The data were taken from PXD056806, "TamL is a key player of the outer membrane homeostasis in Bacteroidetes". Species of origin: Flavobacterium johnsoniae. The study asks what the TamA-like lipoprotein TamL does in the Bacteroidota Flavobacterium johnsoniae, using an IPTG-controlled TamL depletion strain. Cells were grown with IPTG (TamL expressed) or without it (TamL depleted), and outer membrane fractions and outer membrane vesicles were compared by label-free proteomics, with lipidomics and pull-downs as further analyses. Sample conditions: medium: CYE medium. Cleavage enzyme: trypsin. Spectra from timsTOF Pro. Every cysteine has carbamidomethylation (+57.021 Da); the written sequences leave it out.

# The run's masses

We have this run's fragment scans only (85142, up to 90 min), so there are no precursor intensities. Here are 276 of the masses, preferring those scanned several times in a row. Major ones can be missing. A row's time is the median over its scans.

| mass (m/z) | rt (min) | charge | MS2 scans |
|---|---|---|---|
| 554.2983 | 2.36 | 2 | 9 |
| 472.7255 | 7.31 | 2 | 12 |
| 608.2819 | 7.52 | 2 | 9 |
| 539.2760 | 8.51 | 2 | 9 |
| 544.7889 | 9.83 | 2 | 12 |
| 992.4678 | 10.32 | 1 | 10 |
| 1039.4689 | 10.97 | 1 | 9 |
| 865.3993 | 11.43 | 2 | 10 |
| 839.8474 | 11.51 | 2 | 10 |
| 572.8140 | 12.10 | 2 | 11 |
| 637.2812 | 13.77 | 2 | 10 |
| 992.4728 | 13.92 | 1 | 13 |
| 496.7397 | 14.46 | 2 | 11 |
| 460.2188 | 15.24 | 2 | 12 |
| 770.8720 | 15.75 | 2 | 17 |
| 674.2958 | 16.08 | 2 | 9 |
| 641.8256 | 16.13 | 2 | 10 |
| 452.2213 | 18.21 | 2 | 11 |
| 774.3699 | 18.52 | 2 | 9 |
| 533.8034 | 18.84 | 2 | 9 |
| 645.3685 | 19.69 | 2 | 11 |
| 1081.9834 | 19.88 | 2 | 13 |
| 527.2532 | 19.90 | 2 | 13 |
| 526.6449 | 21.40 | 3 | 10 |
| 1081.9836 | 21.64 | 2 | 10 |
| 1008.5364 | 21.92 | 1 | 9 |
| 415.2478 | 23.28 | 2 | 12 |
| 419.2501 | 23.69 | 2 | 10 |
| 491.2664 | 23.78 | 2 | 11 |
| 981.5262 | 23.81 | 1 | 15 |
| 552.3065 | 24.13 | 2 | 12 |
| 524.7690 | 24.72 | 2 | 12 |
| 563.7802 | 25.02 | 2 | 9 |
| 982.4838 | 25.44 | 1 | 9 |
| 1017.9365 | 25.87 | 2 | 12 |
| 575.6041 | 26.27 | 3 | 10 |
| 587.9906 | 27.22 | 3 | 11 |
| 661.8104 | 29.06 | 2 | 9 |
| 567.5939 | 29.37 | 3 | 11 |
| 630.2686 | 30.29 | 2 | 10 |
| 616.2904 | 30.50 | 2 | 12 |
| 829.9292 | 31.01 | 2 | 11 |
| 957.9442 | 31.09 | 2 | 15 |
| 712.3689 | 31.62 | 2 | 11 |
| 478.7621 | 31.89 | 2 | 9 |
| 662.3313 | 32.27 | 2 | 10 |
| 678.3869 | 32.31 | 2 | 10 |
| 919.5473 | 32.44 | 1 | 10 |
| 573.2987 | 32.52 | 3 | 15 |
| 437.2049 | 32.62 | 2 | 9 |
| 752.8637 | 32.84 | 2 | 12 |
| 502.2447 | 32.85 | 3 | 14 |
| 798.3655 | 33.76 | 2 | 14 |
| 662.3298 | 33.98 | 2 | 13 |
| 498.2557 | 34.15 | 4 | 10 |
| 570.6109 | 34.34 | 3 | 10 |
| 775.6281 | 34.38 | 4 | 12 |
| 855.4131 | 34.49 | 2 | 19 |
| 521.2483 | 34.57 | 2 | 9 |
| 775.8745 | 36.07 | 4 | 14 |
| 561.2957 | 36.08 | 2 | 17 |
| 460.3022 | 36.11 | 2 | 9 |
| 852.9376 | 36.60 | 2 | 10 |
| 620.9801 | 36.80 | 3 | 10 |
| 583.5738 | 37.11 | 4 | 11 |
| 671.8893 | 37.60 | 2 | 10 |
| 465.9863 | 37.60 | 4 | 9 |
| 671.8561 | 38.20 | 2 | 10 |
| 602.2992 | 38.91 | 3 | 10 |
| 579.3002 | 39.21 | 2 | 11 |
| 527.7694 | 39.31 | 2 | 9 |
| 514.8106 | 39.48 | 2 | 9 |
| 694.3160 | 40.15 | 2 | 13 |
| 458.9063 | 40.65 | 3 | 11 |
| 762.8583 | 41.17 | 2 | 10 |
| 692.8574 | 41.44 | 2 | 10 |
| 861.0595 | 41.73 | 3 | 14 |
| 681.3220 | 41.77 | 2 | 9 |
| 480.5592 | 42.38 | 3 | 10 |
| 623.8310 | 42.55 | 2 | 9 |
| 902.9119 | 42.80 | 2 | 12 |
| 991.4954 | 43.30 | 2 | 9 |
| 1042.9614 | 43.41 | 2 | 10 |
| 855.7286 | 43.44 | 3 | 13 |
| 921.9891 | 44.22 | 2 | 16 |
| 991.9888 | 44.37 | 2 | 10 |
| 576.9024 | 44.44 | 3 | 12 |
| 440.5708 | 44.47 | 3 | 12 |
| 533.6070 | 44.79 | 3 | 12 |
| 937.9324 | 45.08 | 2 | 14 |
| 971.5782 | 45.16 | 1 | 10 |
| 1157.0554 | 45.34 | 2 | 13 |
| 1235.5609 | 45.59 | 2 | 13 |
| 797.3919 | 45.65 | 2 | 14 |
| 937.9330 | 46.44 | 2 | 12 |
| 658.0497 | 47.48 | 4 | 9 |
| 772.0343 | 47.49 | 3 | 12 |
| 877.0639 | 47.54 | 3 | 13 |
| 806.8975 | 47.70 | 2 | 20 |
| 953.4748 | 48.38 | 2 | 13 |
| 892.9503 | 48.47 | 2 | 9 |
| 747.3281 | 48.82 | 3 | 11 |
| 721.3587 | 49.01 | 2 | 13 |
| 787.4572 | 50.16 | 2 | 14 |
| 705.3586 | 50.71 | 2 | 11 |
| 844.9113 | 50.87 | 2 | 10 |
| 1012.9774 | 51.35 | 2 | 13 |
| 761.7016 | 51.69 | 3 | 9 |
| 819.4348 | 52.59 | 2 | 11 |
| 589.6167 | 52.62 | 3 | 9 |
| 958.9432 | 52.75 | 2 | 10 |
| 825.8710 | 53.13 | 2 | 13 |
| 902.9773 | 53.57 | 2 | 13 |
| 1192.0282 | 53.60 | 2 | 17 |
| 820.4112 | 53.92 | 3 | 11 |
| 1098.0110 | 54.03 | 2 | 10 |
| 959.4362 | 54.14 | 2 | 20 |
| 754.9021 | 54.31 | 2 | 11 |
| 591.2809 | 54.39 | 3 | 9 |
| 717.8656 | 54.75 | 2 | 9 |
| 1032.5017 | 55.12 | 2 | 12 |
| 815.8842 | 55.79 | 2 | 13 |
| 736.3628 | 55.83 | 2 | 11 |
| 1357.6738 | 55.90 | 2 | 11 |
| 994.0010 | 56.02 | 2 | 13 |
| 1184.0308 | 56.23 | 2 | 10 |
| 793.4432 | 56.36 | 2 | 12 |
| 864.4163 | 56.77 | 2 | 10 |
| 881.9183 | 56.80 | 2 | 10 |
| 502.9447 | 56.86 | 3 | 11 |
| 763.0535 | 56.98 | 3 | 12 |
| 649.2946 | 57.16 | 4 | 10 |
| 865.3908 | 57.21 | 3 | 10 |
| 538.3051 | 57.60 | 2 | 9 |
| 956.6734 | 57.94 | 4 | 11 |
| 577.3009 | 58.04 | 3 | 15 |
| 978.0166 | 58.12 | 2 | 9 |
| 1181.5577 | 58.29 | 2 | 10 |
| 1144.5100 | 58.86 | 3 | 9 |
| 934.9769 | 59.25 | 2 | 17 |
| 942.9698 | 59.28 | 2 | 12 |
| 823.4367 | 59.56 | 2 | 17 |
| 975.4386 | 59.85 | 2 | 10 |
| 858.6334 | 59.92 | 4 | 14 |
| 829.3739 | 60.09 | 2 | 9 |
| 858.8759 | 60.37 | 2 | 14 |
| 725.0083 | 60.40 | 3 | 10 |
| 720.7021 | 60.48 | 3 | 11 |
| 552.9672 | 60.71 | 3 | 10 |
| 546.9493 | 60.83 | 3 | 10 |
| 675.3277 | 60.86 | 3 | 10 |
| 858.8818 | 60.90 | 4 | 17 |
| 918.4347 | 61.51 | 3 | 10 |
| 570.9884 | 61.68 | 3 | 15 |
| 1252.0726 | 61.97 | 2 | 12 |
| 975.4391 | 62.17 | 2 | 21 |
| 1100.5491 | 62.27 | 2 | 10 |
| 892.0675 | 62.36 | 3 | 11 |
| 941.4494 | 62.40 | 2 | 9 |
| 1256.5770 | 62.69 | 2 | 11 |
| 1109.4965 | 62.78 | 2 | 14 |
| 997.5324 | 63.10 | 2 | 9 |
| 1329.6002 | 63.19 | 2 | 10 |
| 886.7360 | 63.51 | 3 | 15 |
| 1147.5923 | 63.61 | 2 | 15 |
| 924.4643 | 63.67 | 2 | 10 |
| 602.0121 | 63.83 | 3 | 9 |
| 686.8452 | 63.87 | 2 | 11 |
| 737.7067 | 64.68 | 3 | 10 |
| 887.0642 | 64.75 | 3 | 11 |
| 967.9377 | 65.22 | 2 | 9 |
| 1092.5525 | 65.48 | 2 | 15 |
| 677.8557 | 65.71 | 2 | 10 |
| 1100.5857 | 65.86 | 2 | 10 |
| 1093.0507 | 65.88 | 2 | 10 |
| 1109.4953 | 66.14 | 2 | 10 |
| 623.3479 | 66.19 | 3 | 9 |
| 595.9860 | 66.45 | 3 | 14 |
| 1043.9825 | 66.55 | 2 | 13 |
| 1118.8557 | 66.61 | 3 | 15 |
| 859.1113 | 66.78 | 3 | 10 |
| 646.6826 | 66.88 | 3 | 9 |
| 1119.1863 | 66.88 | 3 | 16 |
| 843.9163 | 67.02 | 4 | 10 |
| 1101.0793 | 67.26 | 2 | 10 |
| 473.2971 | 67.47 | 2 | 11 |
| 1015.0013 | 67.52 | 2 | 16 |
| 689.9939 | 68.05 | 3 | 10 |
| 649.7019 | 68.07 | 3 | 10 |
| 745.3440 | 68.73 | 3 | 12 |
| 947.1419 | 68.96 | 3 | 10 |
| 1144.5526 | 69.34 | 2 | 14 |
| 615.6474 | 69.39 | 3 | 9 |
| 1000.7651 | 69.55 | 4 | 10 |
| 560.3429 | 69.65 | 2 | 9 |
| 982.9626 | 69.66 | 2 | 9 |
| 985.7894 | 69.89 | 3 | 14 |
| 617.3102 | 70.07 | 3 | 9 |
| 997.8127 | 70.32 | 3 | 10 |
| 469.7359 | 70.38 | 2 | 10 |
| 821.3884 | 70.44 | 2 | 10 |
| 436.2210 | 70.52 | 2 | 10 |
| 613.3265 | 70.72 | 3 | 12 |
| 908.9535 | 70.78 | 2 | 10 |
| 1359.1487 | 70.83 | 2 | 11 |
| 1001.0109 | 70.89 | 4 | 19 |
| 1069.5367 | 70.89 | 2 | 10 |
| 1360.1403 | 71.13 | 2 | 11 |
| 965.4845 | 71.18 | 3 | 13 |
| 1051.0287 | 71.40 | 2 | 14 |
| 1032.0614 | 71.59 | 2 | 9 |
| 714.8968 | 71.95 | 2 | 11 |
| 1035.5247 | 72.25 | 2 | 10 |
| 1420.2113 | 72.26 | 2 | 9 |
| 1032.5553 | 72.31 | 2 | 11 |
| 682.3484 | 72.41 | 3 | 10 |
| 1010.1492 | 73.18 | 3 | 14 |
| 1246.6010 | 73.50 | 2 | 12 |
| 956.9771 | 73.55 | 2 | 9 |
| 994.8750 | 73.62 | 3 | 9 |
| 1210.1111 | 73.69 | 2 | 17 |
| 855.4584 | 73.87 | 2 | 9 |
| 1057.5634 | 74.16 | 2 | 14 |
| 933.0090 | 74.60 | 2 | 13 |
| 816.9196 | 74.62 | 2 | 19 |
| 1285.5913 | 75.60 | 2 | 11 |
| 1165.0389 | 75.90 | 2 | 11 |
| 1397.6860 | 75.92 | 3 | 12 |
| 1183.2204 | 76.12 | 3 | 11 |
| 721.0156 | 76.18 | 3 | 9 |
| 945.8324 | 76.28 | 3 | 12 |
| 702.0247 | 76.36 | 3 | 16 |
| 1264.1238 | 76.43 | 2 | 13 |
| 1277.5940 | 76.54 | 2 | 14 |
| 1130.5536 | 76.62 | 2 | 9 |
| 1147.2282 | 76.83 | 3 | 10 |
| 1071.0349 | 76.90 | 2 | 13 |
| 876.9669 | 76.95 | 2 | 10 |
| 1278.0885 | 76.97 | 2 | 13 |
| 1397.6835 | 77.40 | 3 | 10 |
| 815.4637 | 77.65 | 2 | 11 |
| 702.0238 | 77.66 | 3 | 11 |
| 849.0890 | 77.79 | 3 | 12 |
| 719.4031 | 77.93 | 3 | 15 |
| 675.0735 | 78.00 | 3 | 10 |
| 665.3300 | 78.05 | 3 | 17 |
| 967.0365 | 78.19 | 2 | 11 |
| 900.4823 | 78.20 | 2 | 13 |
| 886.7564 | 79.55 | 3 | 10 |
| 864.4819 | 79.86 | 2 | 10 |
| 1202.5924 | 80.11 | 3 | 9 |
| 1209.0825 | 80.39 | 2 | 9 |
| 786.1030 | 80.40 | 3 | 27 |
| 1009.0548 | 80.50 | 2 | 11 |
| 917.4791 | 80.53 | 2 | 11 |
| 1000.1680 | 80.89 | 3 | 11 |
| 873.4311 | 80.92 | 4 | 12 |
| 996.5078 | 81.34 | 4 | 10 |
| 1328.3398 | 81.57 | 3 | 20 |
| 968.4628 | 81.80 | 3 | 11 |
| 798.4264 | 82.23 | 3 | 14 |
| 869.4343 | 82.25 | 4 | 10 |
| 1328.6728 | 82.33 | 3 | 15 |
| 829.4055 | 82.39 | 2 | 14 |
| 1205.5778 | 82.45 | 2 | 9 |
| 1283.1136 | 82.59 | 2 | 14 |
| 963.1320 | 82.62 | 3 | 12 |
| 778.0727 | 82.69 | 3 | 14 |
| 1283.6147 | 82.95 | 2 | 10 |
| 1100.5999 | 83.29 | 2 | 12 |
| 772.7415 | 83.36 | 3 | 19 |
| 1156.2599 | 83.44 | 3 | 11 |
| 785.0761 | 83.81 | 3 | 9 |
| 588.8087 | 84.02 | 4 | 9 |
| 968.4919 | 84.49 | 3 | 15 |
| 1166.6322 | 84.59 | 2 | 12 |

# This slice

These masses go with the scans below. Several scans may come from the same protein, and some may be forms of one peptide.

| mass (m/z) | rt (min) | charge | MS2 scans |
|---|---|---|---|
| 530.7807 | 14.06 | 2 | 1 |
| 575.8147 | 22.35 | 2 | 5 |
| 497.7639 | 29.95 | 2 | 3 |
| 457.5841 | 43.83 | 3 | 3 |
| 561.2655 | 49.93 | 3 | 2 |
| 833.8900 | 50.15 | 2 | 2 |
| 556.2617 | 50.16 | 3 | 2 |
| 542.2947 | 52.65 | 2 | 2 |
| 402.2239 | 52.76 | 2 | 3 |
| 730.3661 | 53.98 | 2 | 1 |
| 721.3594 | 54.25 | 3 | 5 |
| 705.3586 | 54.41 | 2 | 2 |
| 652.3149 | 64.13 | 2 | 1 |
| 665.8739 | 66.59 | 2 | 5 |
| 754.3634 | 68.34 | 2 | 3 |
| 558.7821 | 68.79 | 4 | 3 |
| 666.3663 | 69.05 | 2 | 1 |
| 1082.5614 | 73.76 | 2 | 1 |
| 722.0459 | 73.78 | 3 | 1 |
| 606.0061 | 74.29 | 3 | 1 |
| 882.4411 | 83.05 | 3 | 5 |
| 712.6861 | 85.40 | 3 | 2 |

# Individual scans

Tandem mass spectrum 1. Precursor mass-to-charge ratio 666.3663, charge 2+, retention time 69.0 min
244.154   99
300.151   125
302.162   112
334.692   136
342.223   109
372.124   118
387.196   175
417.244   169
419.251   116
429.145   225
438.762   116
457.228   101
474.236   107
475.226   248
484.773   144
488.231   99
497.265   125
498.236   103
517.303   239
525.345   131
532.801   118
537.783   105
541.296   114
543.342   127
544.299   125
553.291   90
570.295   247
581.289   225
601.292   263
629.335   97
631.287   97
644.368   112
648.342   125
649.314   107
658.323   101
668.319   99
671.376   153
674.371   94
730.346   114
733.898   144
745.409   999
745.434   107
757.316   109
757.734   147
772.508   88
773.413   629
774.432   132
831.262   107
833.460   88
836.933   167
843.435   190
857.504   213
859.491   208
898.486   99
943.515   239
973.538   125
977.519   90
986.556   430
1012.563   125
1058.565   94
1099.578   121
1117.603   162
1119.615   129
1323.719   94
Candidates, best first:
1. LTMQIVQ(deam)ELQK (likely)
2. LTMQ(deam)IVQELQK (unlikely)
These differ only in where the modification sits.
Source protein: GTP cyclohydrolase 1 (folE, A5FHM7)
Assignments for the first candidate: {"y6+": 745.409, "y8+": 986.556, "b5-NH3+": 570.295, "y4+": 517.303, "y9+": 1117.603, "y8-H2O++": 484.773, "y9-H2O+": 1099.578, "b4+": 474.236}

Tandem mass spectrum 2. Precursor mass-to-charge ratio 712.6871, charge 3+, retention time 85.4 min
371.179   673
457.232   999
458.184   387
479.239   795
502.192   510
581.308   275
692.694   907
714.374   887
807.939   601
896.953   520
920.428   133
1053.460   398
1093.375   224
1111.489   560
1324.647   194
Candidates, best first:
1. DVENILQTLGM(ox)DLTDDSIK (possible)
Source protein: GTP cyclohydrolase 1 (folE, A5FHM7), if the peptide is right
Assignments: {"y16++": 896.953, "y9+": 1053.460, "b4+": 458.184, "y12+": 1324.647}

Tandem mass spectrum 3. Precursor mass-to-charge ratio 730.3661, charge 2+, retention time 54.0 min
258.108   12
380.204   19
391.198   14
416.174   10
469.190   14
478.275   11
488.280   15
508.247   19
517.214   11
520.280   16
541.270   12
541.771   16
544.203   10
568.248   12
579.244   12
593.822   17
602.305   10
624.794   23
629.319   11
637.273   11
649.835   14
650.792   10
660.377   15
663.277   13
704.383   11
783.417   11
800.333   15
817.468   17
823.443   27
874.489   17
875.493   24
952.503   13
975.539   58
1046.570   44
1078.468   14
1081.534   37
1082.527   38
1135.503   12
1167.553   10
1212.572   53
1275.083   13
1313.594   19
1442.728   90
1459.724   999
Candidates, best first:
1. RYLNLYEEMTK (probable)
Source protein: 3-methyl-2-oxobutanoate hydroxymethyltransferase (panB, A5FAQ5)
Assignments: {"p+": 1459.724, "b9+": 1212.572, "b8+": 1081.534, "b6+": 823.443, "b10+": 1313.594, "y4+": 508.247, "b8++ M+1": 541.771, "b5+": 660.377, "b7+": 952.503, "b8++": 541.270}

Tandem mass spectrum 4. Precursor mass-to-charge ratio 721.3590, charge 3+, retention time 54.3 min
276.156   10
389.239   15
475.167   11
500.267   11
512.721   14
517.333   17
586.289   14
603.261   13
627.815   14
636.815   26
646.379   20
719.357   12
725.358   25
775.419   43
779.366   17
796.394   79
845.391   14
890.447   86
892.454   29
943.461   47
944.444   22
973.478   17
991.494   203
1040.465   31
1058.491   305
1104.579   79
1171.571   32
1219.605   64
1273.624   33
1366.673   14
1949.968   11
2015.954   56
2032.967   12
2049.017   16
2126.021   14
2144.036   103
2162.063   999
Candidates, best first:
1. NPLREDAFDITDEEKIEK (confident)
Source protein: GTP cyclohydrolase 1 (folE, A5FHM7)
Assignments: {"p+": 2162.063, "b9+": 1058.491, "y8+": 991.494, "y7+": 890.447, "b7+": 796.394, "y9+": 1104.579, "y10+": 1219.605, "b17+": 2015.954, "b8+": 943.461, "y6+": 775.419, "b10+": 1171.571, "b11++": 636.815, "b6+": 725.358, "y5+": 646.379, "y4+": 517.333, "b7-NH3+": 779.366, "y8-H2O+": 973.478, "y3+": 389.239, "b10++": 586.289, "y11+": 1366.673, "b11-H2O++": 627.815, "y12++": 719.357, "TDEE internal": 475.167, "EEKI internal": 500.267, "y2+": 276.156}

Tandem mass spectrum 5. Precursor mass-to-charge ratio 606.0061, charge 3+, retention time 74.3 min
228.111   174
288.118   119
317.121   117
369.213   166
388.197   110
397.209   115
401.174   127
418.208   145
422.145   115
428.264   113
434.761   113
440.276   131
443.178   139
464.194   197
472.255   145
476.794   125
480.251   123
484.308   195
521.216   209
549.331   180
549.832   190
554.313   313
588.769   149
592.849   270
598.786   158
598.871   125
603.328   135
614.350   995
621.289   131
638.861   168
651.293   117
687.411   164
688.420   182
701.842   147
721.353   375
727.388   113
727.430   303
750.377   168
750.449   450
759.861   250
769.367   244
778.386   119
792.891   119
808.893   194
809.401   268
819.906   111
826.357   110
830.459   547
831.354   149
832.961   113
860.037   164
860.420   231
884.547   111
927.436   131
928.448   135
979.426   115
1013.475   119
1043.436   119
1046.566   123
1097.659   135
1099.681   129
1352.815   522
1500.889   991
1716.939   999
Candidates, best first:
1. VGCFGVVLEKIPADLAK (confident)
Source protein: 3-methyl-2-oxobutanoate hydroxymethyltransferase (panB, A5FAQ5)
Assignments: {"y16+": 1716.939, "y6+": 614.350, "y15++": 830.459, "y13+": 1352.815, "y14++": 750.449, "y7+": 727.430, "b5+": 521.216, "b4+": 464.194, "y10++ M+1": 549.832, "y10++": 549.331, "y10+": 1097.659, "y11++": 598.871, "IPAD internal": 397.209, "GCFG internal": 422.145, "y8++": 428.264}

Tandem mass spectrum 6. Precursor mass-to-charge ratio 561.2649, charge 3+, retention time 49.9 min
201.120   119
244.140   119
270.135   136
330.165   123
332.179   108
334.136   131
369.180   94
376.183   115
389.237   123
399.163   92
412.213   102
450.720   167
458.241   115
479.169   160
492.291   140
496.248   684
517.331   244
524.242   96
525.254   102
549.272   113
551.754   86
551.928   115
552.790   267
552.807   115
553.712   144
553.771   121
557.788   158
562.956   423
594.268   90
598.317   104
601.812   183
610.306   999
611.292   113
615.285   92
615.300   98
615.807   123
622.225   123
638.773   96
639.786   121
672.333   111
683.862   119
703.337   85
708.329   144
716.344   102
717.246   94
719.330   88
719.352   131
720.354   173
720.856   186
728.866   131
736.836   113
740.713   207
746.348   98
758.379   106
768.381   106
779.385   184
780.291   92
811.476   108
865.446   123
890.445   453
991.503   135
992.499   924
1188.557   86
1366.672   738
Compared with scan 4, this peptide measures about 480.28 Da lighter. Shared peaks include scan 4's y3+, y4+, y7+, y8+, y11+ and y12++.
Candidates, best first:
1. EDAFDITDEEKIEK (confident)
Source protein: GTP cyclohydrolase 1 (folE, A5FHM7)
Assignments: {"y10++": 610.306, "y11+": 1366.672, "y8++": 496.248, "y7+": 890.445, "y9++": 552.790, "y4+": 517.331, "y8+": 991.503, "DAF internal": 334.136, "y12++": 719.352, "DIT internal": 330.165, "y3+": 389.237, "FDI internal": 376.183, "y6-NH3+": 758.379, "b11-NH3++": 638.773}

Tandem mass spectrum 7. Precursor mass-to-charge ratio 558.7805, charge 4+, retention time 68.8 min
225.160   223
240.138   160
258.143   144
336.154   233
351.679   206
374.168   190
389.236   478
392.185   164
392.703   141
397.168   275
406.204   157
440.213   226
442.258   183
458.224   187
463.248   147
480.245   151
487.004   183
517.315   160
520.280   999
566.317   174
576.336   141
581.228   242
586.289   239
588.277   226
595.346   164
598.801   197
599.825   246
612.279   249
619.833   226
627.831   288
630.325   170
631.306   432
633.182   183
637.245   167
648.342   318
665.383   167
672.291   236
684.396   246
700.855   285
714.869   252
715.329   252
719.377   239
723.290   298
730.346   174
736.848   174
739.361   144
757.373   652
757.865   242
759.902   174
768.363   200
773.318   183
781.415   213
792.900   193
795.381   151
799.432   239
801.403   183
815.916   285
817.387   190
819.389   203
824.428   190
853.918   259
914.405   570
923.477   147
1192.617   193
Candidates, best first:
1. AKEEQEAEKLIEDAQMLEK (probable)
Source protein: 3-methyl-2-oxobutanoate hydroxymethyltransferase (panB, A5FAQ5)
Assignments: {"y4+": 520.280, "b13++": 757.373, "y3+": 389.236, "y5-NH3+": 631.306, "y5+": 648.342, "y12-H2O++": 714.869, "b6+": 715.329, "b5+": 586.289, "y6+": 719.377, "b4-H2O+": 440.213, "y6-NH3++": 351.679, "b7-H2O+": 768.363, "b14++": 792.900, "y7-NH3+": 817.387, "b4+": 458.224, "y5-H2O+": 630.325, "y2-H2O+": 258.143}

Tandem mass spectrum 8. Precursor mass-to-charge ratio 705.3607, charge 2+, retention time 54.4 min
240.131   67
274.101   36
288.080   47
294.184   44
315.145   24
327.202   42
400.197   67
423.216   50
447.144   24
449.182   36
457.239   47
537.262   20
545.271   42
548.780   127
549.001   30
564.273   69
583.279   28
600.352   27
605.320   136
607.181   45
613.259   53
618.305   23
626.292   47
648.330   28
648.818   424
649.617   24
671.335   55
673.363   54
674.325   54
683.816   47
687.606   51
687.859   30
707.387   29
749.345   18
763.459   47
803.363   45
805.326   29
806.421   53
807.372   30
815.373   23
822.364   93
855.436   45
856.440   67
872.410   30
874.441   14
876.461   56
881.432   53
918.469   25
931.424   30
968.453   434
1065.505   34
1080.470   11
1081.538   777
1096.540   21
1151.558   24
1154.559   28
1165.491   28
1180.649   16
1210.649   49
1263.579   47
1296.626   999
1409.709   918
Candidates, best first: no peptide assigned

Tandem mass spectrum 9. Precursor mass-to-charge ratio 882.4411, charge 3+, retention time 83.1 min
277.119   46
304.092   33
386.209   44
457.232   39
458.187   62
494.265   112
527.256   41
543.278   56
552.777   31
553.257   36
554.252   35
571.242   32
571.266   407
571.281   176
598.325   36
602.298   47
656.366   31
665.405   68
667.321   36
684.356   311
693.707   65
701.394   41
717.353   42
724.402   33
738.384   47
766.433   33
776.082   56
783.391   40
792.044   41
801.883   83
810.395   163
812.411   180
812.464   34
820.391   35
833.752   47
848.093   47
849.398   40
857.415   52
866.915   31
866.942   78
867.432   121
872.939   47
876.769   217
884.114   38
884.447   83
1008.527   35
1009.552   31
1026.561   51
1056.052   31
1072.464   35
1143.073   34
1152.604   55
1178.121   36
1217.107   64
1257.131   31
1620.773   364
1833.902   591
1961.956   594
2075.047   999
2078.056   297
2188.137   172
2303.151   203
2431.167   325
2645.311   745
Candidates, best first:
1. DVENILQTLGMDLTDDSIKGTPNR (probable)
Source protein: GTP cyclohydrolase 1 (folE, A5FHM7)
Assignments: {"y19+": 2075.047, "p+": 2645.311, "y18+": 1961.956, "y17+": 1833.902, "b5+": 571.266, "y22+": 2431.167, "b6+": 684.356, "p-NH3+++": 876.769, "b7+": 812.411, "y20+": 2188.137, "y15++": 810.395, "y9++": 494.265, "y15-NH3++": 801.883, "y16++": 866.942, "b4+": 458.187, "a5+": 543.278, "b9+": 1026.561, "y11++": 602.298, "y3+": 386.209, "y5-NH3+": 527.256, "b5-H2O+": 553.257, "b6-NH3+": 667.321, "b5-NH3+": 554.252, "b9-H2O+": 1008.527, "y21-NH3++": 1143.073, "y23-NH3++": 1257.131}

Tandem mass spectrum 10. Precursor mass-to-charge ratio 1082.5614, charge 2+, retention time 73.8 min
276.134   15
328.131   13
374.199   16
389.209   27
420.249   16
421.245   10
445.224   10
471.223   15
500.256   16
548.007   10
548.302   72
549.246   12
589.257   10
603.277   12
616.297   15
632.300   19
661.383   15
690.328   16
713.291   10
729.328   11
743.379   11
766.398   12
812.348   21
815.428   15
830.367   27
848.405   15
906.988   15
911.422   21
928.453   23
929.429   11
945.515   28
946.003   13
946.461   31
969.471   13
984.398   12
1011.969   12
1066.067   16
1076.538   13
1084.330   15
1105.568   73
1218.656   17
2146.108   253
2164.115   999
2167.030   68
Candidates, best first:
1. QFIENGGTVLDESLIQTATK (probable)
Source protein: Fe-S cluster biogenesis protein NfuA, 4Fe-4S-binding domain (SAMN05444388_101237, A0A1M5G3D3)
Assignments: {"p+": 2164.115, "y10+": 1105.568, "y5+": 548.302, "b9+": 946.461, "b8-NH3+": 830.367, "b9-H2O+": 928.453, "b5+": 632.300, "y11+": 1218.656, "y4+": 420.249, "y6+": 661.383, "y16-NH3++": 815.428, "b2+": 276.134, "b9-NH3+": 929.429}

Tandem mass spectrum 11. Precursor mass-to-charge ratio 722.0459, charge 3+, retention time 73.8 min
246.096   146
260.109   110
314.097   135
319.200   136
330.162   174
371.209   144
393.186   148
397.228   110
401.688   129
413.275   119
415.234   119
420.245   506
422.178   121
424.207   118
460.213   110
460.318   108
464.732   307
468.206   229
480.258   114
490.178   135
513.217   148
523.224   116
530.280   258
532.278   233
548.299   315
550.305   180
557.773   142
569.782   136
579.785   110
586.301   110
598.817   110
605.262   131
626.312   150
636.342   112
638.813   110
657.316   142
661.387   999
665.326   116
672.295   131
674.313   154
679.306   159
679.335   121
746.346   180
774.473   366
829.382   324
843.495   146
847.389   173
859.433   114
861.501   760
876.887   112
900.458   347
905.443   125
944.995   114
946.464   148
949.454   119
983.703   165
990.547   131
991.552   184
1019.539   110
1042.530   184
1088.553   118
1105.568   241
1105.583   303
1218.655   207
The same neutral mass as scan 10, at another charge and at about the same time. Shared peaks include that scan's b9+, y4+, y5+, y6+, y10+ and y11+.
Candidates, best first:
1. QFIENGGTVLDESLIQTATK (confident)
Source protein: Fe-S cluster biogenesis protein NfuA, 4Fe-4S-binding domain (SAMN05444388_101237, A0A1M5G3D3)
Assignments: {"y6+": 661.387, "y8+": 861.501, "y4+": 420.245, "y7+": 774.473, "b8-H2O+": 829.382, "y5+": 548.299, "y10+": 1105.568, "y11+": 1218.655, "b10-NH3+": 1042.530, "b7+": 746.346, "b8+": 847.389, "b9+": 946.464, "y8-H2O+": 843.495, "b3-H2O+": 371.209, "y3+": 319.200, "b6-NH3+": 672.295, "y9+": 990.547, "y10-NH3+": 1088.553, "y18++": 944.995}

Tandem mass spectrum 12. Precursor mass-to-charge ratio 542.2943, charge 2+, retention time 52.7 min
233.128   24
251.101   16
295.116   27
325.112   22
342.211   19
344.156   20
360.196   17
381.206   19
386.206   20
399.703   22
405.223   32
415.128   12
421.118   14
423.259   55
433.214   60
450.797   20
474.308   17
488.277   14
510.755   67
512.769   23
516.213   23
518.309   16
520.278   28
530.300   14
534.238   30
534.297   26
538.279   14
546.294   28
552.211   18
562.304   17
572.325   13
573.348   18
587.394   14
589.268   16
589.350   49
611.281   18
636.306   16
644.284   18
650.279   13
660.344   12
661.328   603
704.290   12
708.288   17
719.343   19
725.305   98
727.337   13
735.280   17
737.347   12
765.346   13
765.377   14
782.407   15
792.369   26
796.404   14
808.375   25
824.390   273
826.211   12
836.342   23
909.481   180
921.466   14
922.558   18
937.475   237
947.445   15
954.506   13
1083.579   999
Candidates, best first:
1. REFLDYIK (probable)
Source protein: GTP cyclohydrolase 1 (folE, A5FHM7)
Assignments: {"p+": 1083.579, "b5+": 661.328, "b6+": 824.390, "b7+": 937.475, "a7+": 909.481, "b3+": 433.214, "y3+": 423.259, "a3+": 405.223, "y4-H2O+": 520.278, "y4+": 538.279}

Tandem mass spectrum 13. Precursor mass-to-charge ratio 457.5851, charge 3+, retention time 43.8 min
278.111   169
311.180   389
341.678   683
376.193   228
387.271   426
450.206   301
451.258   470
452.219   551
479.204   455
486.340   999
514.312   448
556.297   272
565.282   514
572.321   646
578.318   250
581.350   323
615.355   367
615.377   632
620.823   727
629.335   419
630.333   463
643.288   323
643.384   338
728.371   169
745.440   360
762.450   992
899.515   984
Candidates, best first:
1. INSWLGSEPVLR (unlikely)
Source protein: KAP P-loop domain protein (Fjoh_2126, A5FI21), if the peptide is right
Assignments: {"y11-NH3++": 620.823, "y10++": 572.321, "y3+": 387.271, "y11++": 629.335}

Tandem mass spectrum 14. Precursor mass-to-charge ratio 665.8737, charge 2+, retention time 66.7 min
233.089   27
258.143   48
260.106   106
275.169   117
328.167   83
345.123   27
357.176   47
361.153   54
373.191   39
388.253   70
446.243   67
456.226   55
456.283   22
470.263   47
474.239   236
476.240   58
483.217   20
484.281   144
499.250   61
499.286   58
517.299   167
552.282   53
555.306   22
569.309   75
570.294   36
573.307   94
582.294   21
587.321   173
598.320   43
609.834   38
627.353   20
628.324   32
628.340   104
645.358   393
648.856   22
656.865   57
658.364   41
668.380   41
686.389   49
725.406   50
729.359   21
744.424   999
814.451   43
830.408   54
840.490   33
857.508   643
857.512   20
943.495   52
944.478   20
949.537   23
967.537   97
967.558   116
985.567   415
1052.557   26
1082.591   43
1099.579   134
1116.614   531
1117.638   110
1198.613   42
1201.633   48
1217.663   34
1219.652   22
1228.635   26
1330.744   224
Candidates, best first:
1. LTMQIVQELQK (confident)
Source protein: GTP cyclohydrolase 1 (folE, A5FHM7)
Assignments: {"y6+": 744.424, "y7+": 857.508, "y9+": 1116.614, "y8+": 985.567, "y5+": 645.358, "b4+": 474.239, "p+": 1330.744, "b5+": 587.321, "y4+": 517.299, "y8-H2O++": 484.281, "y9-NH3+": 1099.579, "y2+": 275.169, "y8-H2O+": 967.558, "MQ internal": 260.106, "b3-H2O+": 328.167, "b5-H2O+": 569.309, "y3+": 388.253, "a4+": 446.243, "QELQ internal": 499.250, "y4-H2O+": 499.286, "p-H2O++": 656.865, "b4-H2O+": 456.226, "TMQ internal": 361.153, "b8+": 943.495, "b6+": 686.389, "y2-NH3+": 258.143, "IVQE internal": 470.263, "VQE internal": 357.176, "b7+": 814.451, "b6-H2O+": 668.380, "MQI internal": 373.191, "b5-NH3+": 570.294, "y10+": 1217.663, "y7-NH3+": 840.490, "y5-NH3+": 628.324, "y5-H2O+": 627.353}

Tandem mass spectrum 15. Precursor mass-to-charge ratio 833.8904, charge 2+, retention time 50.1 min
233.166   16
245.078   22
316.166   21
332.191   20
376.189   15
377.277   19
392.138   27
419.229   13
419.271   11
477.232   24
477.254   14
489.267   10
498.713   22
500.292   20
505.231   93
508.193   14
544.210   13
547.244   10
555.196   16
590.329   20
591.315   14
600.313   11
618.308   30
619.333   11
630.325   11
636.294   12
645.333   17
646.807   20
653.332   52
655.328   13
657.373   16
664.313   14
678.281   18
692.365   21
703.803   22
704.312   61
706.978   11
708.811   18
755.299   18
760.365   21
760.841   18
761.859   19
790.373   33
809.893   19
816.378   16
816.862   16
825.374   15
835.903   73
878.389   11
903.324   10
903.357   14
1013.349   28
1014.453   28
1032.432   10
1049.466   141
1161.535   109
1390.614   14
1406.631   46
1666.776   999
Candidates, best first:
1. FLDEIGDSHFSSNAK (confident)
Source protein: GTP cyclohydrolase 1 (folE, A5FHM7)
Assignments: {"p+": 1666.776, "y10+": 1049.466, "b10+": 1161.535, "b4+": 505.231, "y6+": 653.332, "y13+": 1406.631, "b7+": 790.373, "b5+": 618.308, "b9+": 1014.453, "y13++": 703.803, "y14++": 760.365, "y3+": 332.191, "b14++": 760.841, "a2+": 233.166, "b3+": 376.189, "p-NH3++": 825.374, "y4+": 419.229, "y6-NH3+": 636.294, "b5-H2O+": 600.313, "y10-NH3+": 1032.432}

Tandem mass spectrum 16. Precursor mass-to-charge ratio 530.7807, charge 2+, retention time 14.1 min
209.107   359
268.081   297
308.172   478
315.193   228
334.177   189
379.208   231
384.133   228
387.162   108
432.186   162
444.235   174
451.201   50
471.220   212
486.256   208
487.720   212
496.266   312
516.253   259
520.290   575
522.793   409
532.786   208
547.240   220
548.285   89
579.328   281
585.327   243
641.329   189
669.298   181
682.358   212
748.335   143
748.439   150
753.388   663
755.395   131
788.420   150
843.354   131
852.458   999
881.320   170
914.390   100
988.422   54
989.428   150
Candidates, best first:
1. AHVAYISSGR (probable)
Source protein: GTP cyclohydrolase 1 (folE, A5FHM7)
Assignments: {"y8+": 852.458, "y7+": 753.388, "b3+": 308.172, "b4+": 379.208, "y6+": 682.358, "y9-H2O++": 486.256, "VAY internal": 334.177}

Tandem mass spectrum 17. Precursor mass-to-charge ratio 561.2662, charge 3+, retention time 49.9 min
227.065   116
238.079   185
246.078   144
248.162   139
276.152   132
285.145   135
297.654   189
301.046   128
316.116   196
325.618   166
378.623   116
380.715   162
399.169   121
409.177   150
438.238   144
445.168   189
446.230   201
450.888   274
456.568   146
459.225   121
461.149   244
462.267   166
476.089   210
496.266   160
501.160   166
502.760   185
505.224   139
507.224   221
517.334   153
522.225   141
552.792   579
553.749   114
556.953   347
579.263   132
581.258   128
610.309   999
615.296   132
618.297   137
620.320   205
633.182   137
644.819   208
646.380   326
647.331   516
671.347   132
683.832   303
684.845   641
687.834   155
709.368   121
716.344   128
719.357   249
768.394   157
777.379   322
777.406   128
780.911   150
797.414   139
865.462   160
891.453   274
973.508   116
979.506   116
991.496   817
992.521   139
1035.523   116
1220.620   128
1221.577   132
The same precursor as scan 6 and at about the same time. Shared peaks include that scan's y4+, y8+, y9++, y10++ and y12++.
Candidates, best first:
1. EDAFDITDEEKIEK (confident)
Source protein: GTP cyclohydrolase 1 (folE, A5FHM7)
Assignments: {"y10++": 610.309, "y8+": 991.496, "y9++": 552.792, "y5+": 646.380, "y11++": 683.832, "y12++": 719.357, "b3+": 316.116, "b4-H2O+": 445.168, "y4+": 517.334, "y2+": 276.152, "b2-H2O+": 227.065}

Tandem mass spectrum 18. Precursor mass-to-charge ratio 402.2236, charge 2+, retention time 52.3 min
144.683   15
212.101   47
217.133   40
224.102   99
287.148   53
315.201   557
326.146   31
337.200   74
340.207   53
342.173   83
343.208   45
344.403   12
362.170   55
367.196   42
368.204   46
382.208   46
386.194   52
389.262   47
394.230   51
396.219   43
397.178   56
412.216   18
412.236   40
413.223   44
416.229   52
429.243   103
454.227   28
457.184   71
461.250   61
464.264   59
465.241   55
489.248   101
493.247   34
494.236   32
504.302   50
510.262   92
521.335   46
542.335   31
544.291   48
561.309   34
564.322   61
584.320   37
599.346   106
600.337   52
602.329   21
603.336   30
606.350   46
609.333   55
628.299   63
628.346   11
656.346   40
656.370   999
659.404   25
Candidates, best first:
1. FGGLNPAK (confident)
Source protein: GTP cyclohydrolase 1 (folE, A5FHM7)
Assignments: {"y7+": 656.370, "y3+": 315.201, "y6+": 599.346, "y4+": 429.243, "b5+": 489.248, "GGLN internal": 342.173, "a5+": 461.250, "NP internal": 212.101, "GLNP internal": 382.208, "y5+": 542.335, "y4-NH3+": 412.216}

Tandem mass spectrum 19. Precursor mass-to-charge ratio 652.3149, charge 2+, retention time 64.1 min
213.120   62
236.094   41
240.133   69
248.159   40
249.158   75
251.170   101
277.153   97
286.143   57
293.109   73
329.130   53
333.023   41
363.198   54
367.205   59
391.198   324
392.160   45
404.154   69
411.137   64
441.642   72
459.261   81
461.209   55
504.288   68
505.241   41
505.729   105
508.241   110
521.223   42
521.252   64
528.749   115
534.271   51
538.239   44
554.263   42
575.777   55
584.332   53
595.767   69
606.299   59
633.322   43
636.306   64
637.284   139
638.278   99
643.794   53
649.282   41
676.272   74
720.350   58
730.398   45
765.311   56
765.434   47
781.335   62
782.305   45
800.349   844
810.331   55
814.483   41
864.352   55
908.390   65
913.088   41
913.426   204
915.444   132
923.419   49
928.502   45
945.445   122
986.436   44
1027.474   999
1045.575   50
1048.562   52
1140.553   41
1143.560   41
Candidates, best first:
1. YLNLYEEMTK (confident)
Source protein: 3-methyl-2-oxobutanoate hydroxymethyltransferase (panB, A5FAQ5)
Assignments: {"y8+": 1027.474, "y6+": 800.349, "b3+": 391.198, "y7+": 913.426, "y5+": 637.284, "y4+": 508.241, "y8-NH3++": 505.729, "b2+": 277.153, "a2+": 249.158, "b4+": 504.288, "b7-NH3+": 908.390, "a3+": 363.198, "p-NH3++": 643.794, "y6-NH3++": 392.160, "y8-H2O++": 505.241, "y9+": 1140.553, "y2+": 248.159}

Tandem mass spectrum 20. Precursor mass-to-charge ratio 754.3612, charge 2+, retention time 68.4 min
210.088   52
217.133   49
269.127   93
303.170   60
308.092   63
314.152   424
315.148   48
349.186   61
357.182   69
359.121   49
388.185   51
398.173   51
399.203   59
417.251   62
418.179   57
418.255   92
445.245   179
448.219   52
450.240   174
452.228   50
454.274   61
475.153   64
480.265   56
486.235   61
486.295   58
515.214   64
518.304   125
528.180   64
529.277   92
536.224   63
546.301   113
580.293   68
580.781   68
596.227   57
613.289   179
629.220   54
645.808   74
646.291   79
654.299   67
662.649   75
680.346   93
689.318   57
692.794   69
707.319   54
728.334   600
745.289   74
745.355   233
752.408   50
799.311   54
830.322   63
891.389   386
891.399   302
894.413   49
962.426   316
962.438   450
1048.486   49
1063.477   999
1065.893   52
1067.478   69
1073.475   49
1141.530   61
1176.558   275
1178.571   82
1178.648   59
Candidates, best first:
1. ISMLTAYDYTMAK (confident)
Source protein: 3-methyl-2-oxobutanoate hydroxymethyltransferase (panB, A5FAQ5)
Assignments: {"y9+": 1063.477, "y6+": 728.334, "b3-H2O+": 314.152, "y7+": 891.389, "y8+": 962.426, "y10+": 1176.558, "p-H2O++": 745.355, "b4+": 445.245, "y5+": 613.289, "y4+": 450.240, "b5+": 546.301, "y11++": 654.299, "a4+": 417.251, "y3+": 349.186, "b10-H2O+": 1141.530, "y12-NH3++": 689.318}

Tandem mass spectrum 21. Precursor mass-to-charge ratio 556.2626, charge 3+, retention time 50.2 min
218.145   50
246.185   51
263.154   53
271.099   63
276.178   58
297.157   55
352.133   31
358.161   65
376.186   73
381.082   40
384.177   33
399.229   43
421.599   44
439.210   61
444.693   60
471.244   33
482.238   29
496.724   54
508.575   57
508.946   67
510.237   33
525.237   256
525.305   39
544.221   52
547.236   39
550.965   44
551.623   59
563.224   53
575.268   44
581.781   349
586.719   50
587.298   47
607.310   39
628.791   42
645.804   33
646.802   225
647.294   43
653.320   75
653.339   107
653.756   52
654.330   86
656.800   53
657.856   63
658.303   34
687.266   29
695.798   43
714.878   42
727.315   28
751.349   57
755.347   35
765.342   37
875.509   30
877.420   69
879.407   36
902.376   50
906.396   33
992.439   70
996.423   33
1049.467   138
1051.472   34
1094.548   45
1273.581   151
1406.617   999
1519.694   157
Same neutral mass as scan 15, in a different charge state and at about the same time. The peaks in common include scan 15's b3+, y6+, y10+ and y13+.
Candidates, best first:
1. FLDEIGDSHFSSNAK (confident)
Source protein: GTP cyclohydrolase 1 (folE, A5FHM7)
Assignments: {"y13+": 1406.617, "y11++": 581.781, "y10++": 525.237, "y14+": 1519.694, "y12-H2O+": 1273.581, "y10+": 1049.467, "y6+": 653.320, "b3+": 376.186, "y9+": 992.439, "y8+": 877.420, "LDE internal": 358.161, "y8++": 439.210, "y14-H2O++": 751.349, "y9++": 496.724, "LDEI internal": 471.244, "b9-H2O+": 996.423}

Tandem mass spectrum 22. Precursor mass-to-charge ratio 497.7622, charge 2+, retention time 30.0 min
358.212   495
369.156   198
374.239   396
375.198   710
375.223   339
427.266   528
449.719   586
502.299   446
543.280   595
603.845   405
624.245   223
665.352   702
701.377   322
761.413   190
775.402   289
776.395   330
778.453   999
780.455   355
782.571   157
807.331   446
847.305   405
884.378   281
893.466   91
Candidates, best first:
1. TDLYQINK (confident)
Source protein: Predicted amidohydrolase (SAMN05444388_10864, A0A1M5R9G8)
Assignments: {"y6+": 778.453, "y5+": 665.352, "y4+": 502.299, "y3+": 374.239, "y6-NH3+": 761.413, "y7+": 893.466}

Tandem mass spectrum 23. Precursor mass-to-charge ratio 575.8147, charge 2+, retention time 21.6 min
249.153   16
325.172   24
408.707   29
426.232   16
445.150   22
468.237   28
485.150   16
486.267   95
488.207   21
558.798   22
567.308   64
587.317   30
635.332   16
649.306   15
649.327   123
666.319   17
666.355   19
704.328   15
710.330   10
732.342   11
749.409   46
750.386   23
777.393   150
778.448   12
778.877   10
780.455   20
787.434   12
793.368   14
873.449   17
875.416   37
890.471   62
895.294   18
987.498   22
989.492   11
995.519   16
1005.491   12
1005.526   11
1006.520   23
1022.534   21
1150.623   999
Candidates, best first:
1. RTDLYQINK (confident)
Source protein: Predicted amidohydrolase (SAMN05444388_10864, A0A1M5R9G8)
Assignments: {"p+": 1150.623, "b6+": 777.393, "b5+": 649.327, "b4+": 486.267, "p-NH3++": 567.308, "b7+": 890.471, "b5++": 325.172, "b8-NH3+": 987.498, "b7-NH3+": 873.449, "y6+": 778.448}

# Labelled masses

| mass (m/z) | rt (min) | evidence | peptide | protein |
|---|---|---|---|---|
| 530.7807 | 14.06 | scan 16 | AHVAYISSGR | folE |
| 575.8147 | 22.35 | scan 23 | RTDLYQINK | Predicted amidohydrolase (A0A1M5R9G8) |
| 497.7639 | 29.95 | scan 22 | TDLYQINK | Predicted amidohydrolase (A0A1M5R9G8) |
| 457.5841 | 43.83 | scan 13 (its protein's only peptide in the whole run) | INSWLGSEPVLR (only a guess) | KAP P-loop domain protein (A5FI21), if the peptide is right (rests on one peptide) |
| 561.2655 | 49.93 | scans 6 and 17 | EDAFDITDEEKIEK | folE |
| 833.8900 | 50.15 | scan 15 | FLDEIGDSHFSSNAK | folE |
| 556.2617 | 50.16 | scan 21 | FLDEIGDSHFSSNAK | folE |
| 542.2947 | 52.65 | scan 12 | REFLDYIK | folE |
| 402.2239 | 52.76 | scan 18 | FGGLNPAK | folE |
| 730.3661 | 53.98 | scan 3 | RYLNLYEEMTK | panB |
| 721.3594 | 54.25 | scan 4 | NPLREDAFDITDEEKIEK | folE |
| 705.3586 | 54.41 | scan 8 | unassigned | - |
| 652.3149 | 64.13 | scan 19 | YLNLYEEMTK | panB |
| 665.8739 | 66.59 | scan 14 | LTMQIVQELQK | folE |
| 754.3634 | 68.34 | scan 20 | ISMLTAYDYTMAK | panB |
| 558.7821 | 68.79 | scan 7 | AKEEQEAEKLIEDAQMLEK | panB |
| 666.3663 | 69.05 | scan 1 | LTMQIVQ(deam)ELQK (site uncertain) | folE |
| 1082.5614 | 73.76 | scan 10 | QFIENGGTVLDESLIQTATK | Fe-S cluster biogenesis protein NfuA, 4Fe-4S-binding domain (A0A1M5G3D3) |
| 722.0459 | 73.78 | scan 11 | QFIENGGTVLDESLIQTATK | Fe-S cluster biogenesis protein NfuA, 4Fe-4S-binding domain (A0A1M5G3D3) |
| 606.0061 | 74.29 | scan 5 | VGCFGVVLEKIPADLAK | panB |
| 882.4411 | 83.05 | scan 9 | DVENILQTLGMDLTDDSIKGTPNR | folE |
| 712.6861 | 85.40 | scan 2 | DVENILQTLGM(ox)DLTDDSIK (uncertain) | folE, if the peptide is right |

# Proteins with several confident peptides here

- Scans 1, 4, 6, 9, 12, 14, 15, 16, 17, 18 and 21: 8 peptides of GTP cyclohydrolase 1 (folE, A5FHM7). These scans cover residues 7-39, 43-66, 76-83, 122-131, 155-165 and 211-218 of its 223 residues. Scan 2 may belong here too.
- Scans 3, 5, 7, 19 and 20: 5 peptides of 3-methyl-2-oxobutanoate hydroxymethyltransferase (panB, A5FAQ5). These scans cover residues 26-38, 163-198 and 241-251 of its 272 residues.
- Scans 22 and 23: 2 peptides of Predicted amidohydrolase (SAMN05444388_10864, A0A1M5R9G8). These scans cover residues 512-520 of its 522 residues.